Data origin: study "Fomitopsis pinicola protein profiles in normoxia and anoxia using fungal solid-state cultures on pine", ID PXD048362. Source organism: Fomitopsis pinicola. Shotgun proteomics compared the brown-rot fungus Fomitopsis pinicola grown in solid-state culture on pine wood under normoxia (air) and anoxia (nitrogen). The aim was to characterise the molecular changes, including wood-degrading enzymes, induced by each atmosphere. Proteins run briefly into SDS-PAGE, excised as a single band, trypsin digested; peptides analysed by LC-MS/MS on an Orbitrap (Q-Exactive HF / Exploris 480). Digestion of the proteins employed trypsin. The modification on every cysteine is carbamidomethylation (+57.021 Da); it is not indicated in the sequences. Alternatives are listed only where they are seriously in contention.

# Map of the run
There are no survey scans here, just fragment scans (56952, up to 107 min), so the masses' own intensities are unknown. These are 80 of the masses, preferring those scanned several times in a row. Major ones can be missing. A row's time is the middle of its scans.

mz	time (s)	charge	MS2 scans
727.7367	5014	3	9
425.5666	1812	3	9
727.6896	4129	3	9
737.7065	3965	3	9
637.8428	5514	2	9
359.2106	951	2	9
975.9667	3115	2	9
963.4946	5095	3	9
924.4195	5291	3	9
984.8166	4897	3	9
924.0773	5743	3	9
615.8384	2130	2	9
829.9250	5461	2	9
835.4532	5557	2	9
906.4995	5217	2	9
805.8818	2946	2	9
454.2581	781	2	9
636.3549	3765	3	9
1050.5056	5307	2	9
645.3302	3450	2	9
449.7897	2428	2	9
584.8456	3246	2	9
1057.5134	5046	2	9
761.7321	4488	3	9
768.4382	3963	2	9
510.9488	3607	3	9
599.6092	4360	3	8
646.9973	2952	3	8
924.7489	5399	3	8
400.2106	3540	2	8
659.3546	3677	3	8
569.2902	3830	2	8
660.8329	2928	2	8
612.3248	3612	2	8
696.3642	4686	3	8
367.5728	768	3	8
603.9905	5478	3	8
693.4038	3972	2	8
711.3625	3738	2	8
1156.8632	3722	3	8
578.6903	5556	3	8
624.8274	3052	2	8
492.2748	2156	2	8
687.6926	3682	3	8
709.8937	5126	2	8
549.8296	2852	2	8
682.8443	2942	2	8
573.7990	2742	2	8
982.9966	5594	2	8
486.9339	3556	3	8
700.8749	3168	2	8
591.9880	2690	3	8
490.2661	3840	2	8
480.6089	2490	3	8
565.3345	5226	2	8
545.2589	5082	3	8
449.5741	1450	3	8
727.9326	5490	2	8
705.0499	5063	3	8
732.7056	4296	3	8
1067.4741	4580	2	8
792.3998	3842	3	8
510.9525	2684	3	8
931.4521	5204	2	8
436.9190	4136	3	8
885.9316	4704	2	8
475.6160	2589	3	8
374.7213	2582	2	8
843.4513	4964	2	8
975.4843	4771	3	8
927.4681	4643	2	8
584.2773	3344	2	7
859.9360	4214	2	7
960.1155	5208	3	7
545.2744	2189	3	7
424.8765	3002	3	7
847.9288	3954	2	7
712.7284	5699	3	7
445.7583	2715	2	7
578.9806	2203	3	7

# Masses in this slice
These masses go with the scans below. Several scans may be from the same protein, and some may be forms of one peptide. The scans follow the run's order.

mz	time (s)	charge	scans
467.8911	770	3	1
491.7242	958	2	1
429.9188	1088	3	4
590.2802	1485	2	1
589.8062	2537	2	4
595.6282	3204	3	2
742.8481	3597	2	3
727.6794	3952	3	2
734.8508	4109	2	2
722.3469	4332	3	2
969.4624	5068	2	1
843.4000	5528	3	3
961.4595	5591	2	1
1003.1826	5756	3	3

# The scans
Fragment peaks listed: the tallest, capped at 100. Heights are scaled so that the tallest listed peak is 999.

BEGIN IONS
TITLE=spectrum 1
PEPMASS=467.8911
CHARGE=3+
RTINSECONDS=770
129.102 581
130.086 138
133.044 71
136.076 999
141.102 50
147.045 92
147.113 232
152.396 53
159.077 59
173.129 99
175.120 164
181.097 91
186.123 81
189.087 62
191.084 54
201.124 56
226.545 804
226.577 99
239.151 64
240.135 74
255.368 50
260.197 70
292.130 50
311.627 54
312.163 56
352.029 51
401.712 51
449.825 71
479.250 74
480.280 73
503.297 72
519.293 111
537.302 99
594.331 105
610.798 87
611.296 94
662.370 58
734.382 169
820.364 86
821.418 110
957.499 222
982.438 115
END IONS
Leading candidate: YQKGGNCGGGYIK (prob. 99%)
Peak assignments: y1-H2O (129.102); y1-NH3 (130.086); Imm-C(cam) (133.044); Imm-Y (136.076); y1 (147.113); y2 (260.197); b2 (292.130); y4 (480.280); y5 (537.302); y10 (982.438)

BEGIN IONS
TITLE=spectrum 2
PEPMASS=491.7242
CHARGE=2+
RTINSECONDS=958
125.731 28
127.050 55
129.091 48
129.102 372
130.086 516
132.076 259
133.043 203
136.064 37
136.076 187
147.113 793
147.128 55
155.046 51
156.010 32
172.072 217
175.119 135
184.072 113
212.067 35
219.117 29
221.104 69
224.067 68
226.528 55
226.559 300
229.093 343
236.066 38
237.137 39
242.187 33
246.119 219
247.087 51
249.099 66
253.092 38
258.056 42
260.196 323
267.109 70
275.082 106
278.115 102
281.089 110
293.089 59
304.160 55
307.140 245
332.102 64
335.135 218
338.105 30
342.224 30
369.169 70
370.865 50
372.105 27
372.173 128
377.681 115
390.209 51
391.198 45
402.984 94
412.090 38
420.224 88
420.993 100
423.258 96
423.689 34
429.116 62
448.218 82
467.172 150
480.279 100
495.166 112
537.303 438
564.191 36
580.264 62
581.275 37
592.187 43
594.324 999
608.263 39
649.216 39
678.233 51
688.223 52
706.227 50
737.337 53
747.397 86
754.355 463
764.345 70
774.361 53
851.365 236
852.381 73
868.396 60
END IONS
Relative to scan 1, this peptide measures about 419.22 Da lighter. Shared peaks include that scan's y1, y2, y4 and y5.
Leading candidate: GGNCGGGYIK (prob. 99%)
Peak assignments: y1-H2O (129.102); y1-NH3 (130.086); Imm-C(cam) (133.043); Imm-Y (136.076); y1 (147.113); internal-GN (172.072); b3-NH3 (212.067); b3 (229.093); y2-H2O (242.187); internal-NC-CO (247.087); y2 (260.196); internal-NC (275.082); internal-GGY (278.115); internal-GNC (332.102); internal-GGGY (335.135); y7-NH3 2+ (369.169); y7 2+ (377.681); internal-GGYI (391.198); y3 (423.258); b5-NH3 (429.116); y4 (480.279); y5 (537.303); y6 (594.324); b8-NH3 (706.227); y7 (754.355); y8-NH3 (851.365); y8 (868.396)

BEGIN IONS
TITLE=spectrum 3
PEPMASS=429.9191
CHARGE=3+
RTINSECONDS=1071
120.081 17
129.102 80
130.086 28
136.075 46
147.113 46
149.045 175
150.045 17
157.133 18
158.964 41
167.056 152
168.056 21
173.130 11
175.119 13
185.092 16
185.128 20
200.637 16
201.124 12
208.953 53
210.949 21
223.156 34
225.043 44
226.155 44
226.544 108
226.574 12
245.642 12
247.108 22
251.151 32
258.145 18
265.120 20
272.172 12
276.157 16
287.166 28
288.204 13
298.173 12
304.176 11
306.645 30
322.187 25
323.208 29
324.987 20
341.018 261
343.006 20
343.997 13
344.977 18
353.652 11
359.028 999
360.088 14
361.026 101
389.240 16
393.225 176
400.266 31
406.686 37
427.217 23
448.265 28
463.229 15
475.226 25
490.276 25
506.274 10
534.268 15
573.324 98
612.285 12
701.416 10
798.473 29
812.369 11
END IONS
Leading candidate: HLAAPPKPSIEK (prob. 99%)
Peak assignments: y1-H2O (129.102); y1-NH3 (130.086); y1 (147.113); a2 (223.156); b5 2+ (245.642); b2 (251.151); y2-H2O (258.145); y2 (276.157); y5 2+ (287.166); b3-H2O (304.176); b3 (322.187); y3 (389.240); b4 (393.225); y8 2+ (448.265); b5 (490.276); y5 (573.324); y6 (701.416); y7 (798.473)

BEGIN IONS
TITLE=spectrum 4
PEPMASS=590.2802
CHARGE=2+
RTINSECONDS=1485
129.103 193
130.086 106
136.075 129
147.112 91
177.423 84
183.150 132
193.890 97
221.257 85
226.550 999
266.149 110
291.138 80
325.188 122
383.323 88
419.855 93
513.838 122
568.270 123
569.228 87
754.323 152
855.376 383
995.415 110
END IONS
Leading candidate: NPITGEYEEK (prob. 90%)
Peak assignments: y1-H2O (129.103); y1-NH3 (130.086); Imm-Y (136.075); y1 (147.112); b3 (325.188); y4 (568.270); y6 (754.323); y7 (855.376)

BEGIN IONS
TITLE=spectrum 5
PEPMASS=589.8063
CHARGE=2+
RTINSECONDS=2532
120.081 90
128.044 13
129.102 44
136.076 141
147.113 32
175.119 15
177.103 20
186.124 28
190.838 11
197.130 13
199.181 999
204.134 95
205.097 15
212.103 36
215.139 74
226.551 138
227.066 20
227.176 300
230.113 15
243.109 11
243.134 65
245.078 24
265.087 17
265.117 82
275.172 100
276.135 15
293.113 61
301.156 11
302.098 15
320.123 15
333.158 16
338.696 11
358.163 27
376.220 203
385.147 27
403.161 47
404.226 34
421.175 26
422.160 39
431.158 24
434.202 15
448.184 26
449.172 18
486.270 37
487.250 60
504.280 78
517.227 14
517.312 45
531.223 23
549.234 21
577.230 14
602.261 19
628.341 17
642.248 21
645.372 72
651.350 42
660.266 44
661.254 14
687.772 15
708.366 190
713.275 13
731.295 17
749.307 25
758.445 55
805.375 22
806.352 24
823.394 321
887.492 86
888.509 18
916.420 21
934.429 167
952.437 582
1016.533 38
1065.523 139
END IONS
Leading candidate: LLEDGFQTAGK (prob. 99%)
Peak assignments: Imm-F (120.081); y1-H2O (129.102); y1 (147.113); internal-GF-CO (177.103); y2-H2O (186.124); a2 (199.181); y2 (204.134); internal-GF (205.097); internal-QT-H2O (212.103); internal-LE-CO (215.139); internal-ED-H2O (227.066); b2 (227.176); internal-QT (230.113); internal-LE (243.134); internal-ED (245.078); y3 (275.172); internal-FQ (276.135); internal-EDG (302.098); internal-DGF (320.123); internal-GFQ (333.158); internal-LED (358.163); y4 (376.220); internal-GFQT (434.202); internal-DGFQ (448.184); y5-H2O (486.270); y5-NH3 (487.250); y5 (504.280); y6 (651.350); y7 (708.366); y8-H2O (805.375); y8 (823.394); y9-H2O (934.429); y9 (952.437); y10 (1065.523)
Another precursor seems to contribute: YEELQITAGR, charge 2, m/z 590.30; its peaks: y1 (175.119); b2 (293.113); y4 (404.226); y5 (517.312); y6 (645.372); y8 (887.492); y9 (1016.533)

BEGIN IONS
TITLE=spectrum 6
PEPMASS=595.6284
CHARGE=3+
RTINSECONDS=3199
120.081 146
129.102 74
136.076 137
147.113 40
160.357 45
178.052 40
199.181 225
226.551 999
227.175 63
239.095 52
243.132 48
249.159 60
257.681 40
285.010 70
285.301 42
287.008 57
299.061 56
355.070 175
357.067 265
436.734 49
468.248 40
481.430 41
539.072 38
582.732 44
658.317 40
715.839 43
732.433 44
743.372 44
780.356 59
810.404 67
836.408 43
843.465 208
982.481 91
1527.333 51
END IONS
Against scan 5, this peptide measures about 606.27 Da heavier. Recurring here: that scan's b2 and y1. Shifted by that mass: that scan's y2 to 810.404 (y7 here), y4 to 982.481 (y9 here).
Leading candidate: LLEDGFQTAGKEFSDK (prob. 90%)
Peak assignments: Imm-F (120.081); y1-H2O (129.102); y1 (147.113); a2 (199.181); b2 (227.175); y7 (810.404); y9 (982.481)

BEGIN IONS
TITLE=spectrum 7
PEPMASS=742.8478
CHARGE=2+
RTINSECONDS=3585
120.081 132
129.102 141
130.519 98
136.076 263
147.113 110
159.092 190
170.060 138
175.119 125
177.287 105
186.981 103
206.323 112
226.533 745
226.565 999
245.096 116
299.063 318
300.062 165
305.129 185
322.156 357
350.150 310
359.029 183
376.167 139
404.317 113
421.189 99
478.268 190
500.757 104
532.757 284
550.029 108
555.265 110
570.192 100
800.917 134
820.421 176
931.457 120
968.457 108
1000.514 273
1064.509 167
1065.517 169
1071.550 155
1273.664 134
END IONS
Leading candidate: WYAPM(ox)IDNPAYK (prob. 90%)
Peak assignments: y1-H2O (129.102); Imm-Y (136.076); y1 (147.113); Imm-W (159.092); a2 (322.156); b2 (350.150); b3 (421.189); y4 (478.268); y9-CH4SO 2+ (500.757); y9 2+ (532.757); y7 (820.421); y9-CH4SO (1000.514); y9 (1064.509); y9 isotope (1065.517); y10-CH4SO (1071.550)

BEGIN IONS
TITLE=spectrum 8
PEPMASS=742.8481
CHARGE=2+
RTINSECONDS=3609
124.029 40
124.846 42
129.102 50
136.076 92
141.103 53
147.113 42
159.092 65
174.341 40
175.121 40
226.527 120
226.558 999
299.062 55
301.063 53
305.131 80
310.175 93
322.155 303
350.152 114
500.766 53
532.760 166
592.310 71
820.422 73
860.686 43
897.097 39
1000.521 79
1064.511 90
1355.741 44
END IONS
The same precursor as scan 7 and at about the same time. Shared peaks include scan 7's b2, y1, y7, y9 and y9 2+.
Leading candidate: WYAPM(ox)IDNPAYK (prob. 99%)
Peak assignments: y1-H2O (129.102); Imm-Y (136.076); y1 (147.113); Imm-W (159.092); y2 (310.175); a2 (322.155); b2 (350.152); y9 2+ (532.760); y5 (592.310); y7 (820.422); y9 (1064.511)

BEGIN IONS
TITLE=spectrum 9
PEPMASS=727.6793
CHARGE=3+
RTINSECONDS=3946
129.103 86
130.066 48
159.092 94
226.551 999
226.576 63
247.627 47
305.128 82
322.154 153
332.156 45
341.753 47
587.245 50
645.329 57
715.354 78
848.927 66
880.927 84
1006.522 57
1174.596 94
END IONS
Leading candidate: WYAPM(ox)IDNPAYKGEWAPR (prob. 60%)
Peak assignments: Imm-W (159.092); a2 (322.154); y6 (715.354); y15-CH4SO 2+ (848.927); y15 2+ (880.927); y8 (1006.522); y10 (1174.596)

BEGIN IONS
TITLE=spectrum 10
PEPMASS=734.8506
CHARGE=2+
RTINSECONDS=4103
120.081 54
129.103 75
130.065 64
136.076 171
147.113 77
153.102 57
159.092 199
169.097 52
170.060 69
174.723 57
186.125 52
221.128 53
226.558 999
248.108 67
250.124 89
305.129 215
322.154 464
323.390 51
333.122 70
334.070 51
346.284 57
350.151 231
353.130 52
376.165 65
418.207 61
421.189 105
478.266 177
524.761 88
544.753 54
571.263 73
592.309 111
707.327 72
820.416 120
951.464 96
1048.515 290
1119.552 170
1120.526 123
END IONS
Against scan 7, the neutral mass is about 15.99 Da lighter. The peaks in common include that scan's b2, b3, y1, y4 and y7. Moved by the same mass, divided by the ion's charge: that scan's y9 to 1048.515, y9 2+ to 524.761.
Leading candidate: WYAPMIDNPAYK (prob. 99%)
Peak assignments: y1-H2O (129.103); Imm-Y (136.076); y1 (147.113); Imm-W (159.092); internal-AP (169.097); a2 (322.154); b2 (350.151); b3 (421.189); y4 (478.266); y9 2+ (524.761); y5 (592.309); y7 (820.416); y8 (951.464); y9 (1048.515); y10 (1119.552)

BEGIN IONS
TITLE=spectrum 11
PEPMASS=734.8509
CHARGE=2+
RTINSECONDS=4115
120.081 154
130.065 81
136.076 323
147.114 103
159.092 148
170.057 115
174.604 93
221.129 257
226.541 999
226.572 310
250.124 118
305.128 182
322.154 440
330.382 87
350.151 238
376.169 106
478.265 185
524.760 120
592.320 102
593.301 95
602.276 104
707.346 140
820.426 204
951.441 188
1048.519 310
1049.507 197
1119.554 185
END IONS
The same precursor as scan 10 and at about the same time. Shared peaks include scan 10's b2, y1, y4, y5, y7, y9, y9 2+ and y10.
Leading candidate: WYAPMIDNPAYK (prob. 99%)
Peak assignments: Imm-Y (136.076); y1 (147.114); Imm-W (159.092); a2 (322.154); b2 (350.151); y4 (478.265); y9 2+ (524.760); y5 (592.320); y6 (707.346); y7 (820.426); y9 (1048.519); y10 (1119.554)

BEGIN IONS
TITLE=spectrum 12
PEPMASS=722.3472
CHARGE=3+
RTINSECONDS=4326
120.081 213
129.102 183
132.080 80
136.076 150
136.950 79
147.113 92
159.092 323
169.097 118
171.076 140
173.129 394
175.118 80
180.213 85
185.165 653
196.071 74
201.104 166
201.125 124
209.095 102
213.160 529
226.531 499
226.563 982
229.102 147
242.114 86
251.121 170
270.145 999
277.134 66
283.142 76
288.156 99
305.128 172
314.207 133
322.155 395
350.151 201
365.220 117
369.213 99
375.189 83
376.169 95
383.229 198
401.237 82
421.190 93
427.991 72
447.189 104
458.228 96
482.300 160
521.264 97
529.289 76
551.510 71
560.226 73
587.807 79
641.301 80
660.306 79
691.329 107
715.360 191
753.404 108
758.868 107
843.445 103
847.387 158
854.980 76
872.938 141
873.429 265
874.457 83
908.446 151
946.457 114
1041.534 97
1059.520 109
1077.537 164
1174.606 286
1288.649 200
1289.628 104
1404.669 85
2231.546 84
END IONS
Compared with scan 11, this peptide measures about 696.33 Da heavier. The peaks in common include that scan's b2. Shifted by that mass, divided by the ion's charge: scan 11's y1 to 843.445 (y7 here), y4 to 1174.606 (y10 here), y5 to 1288.649 (y11 here), y9 2+ to 872.938 (y15 2+ here).
Leading candidate: WYAPMIDNPAYKGEWAPR (prob. 99%)
Peak assignments: Imm-Y (136.076); Imm-W (159.092); y1 (175.118); internal-NPA (283.142); a2 (322.155); b2 (350.151); b3 (421.190); y4 (529.289); y10 2+ (587.807); y5-NH3 (641.301); y6 (715.360); y13 2+ (758.868); y7 (843.445); y15 2+ (872.938); y16 2+ (908.446); y9-H2O (1059.520); y9 (1077.537); y10 (1174.606); y11 (1288.649)

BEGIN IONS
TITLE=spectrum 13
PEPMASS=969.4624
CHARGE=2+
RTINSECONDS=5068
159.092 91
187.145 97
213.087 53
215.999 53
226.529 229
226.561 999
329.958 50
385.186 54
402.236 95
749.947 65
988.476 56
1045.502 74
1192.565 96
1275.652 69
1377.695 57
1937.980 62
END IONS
Leading candidate: TPWTIM(ox)FGPDLTCPGTK (prob. 90%)
Peak assignments: Imm-W (159.092); b3 (385.186); y4 (402.236); y9 (988.476); y10 (1045.502); y11 (1192.565)

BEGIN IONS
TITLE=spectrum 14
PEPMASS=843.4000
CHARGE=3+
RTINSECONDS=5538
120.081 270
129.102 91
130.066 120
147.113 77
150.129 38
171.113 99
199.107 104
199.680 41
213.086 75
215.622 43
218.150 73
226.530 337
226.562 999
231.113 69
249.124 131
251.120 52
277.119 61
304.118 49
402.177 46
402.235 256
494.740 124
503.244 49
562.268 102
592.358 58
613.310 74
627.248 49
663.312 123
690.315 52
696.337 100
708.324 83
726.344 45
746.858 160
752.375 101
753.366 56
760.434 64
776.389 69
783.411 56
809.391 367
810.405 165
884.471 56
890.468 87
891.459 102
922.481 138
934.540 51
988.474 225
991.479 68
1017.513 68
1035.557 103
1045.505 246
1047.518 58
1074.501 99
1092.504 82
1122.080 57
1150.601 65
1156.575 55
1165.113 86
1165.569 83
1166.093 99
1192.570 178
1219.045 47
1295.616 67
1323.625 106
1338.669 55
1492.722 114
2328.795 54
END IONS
Against scan 13, the neutral mass is about 590.27 Da heavier. Recurring here: that scan's y4, y9, y10 and y11.
Leading candidate: EFSDKTPWTIMFGPDLTCPGTK (prob. 99%)
Peak assignments: Imm-F (120.081); y1-H2O (129.102); y1 (147.113); a2 (249.124); b2 (277.119); y4 (402.235); y9 2+ (494.740); y5 (562.268); y6 (663.312); b6-H2O (690.315); b6 (708.324); y7 (776.389); y9 (988.474); y10 (1045.505); b9-H2O (1074.501); b9 (1092.504); y11 (1192.570); y12 (1323.625)

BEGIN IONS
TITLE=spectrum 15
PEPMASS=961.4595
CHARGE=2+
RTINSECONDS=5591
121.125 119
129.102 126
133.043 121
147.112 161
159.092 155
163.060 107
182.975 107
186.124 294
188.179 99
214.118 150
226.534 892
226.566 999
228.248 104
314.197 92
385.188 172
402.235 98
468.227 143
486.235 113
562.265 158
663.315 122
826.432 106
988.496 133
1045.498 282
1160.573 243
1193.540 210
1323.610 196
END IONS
Compared with scan 13, this peptide measures about 16.01 Da lighter. The peaks in common include scan 13's b3, y4 and y10.
Leading candidate: TPWTIMFGPDLTCPGTK (prob. 99%)
Peak assignments: y1-H2O (129.102); Imm-C(cam) (133.043); y1 (147.112); Imm-W (159.092); b3 (385.188); y4 (402.235); b4-H2O (468.227); b4 (486.235); y5 (562.265); y6 (663.315); y10 (1045.498); y12 (1323.610)

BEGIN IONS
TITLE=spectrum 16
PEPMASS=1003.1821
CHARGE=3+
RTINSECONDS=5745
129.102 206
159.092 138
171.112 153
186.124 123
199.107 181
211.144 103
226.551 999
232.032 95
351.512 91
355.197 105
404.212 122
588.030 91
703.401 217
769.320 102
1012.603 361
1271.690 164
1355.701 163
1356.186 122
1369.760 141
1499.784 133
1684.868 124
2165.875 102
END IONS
Leading candidate: TPVGGETFSYVGKWEVEEPIVSVIEGAK (prob. 90%)
Peak assignments: y1-H2O (129.102); Imm-W (159.092); a2 (171.112); internal-GK (186.124); b2 (199.107); internal-PI (211.144); b4 (355.197); y4 (404.212); y7 (703.401); y10 (1012.603); y25 2+ (1355.701); y13 (1369.760); y15 (1684.868)

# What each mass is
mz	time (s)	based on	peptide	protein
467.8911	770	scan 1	YQKGGNCGGGYIK	Calnexin (S8FQB4)
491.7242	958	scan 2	GGNCGGGYIK	Calnexin (S8FQB4)
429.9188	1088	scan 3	HLAAPPKPSIEK	Calnexin (S8FQB4)
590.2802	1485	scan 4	NPITGEYEEK	Calnexin (S8FQB4)
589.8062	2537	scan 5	LLEDGFQTAGK	Calnexin (S8FQB4)
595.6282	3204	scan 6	LLEDGFQTAGKEFSDK	Calnexin (S8FQB4)
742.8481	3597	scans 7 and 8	WYAPM(ox)IDNPAYK	Calnexin (S8FQB4)
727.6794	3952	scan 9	WYAPM(ox)IDNPAYKGEWAPR (uncertain)	Calnexin (S8FQB4), if the peptide is right
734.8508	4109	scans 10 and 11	WYAPMIDNPAYK	Calnexin (S8FQB4)
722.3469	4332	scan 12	WYAPMIDNPAYKGEWAPR	Calnexin (S8FQB4)
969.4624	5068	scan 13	TPWTIM(ox)FGPDLTCPGTK	Calnexin (S8FQB4)
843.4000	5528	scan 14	EFSDKTPWTIMFGPDLTCPGTK	Calnexin (S8FQB4)
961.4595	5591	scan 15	TPWTIMFGPDLTCPGTK	Calnexin (S8FQB4)
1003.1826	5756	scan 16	TPVGGETFSYVGKWEVEEPIVSVIEGAK	Calnexin (S8FQB4)

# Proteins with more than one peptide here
- Scans 1, 2, 3, 4, 5, 6, 7, 8, 10, 11, 12, 13, 14, 15 and 16: 11 peptides of Calnexin (FOMPIDRAFT_1040529, S8FQB4, Fomitopsis schrenkii). These scans cover residues 1037-1064, 1100-1145, 1154-1175 and 1325-1342 of its 1528 residues. Scan 9 may belong here too.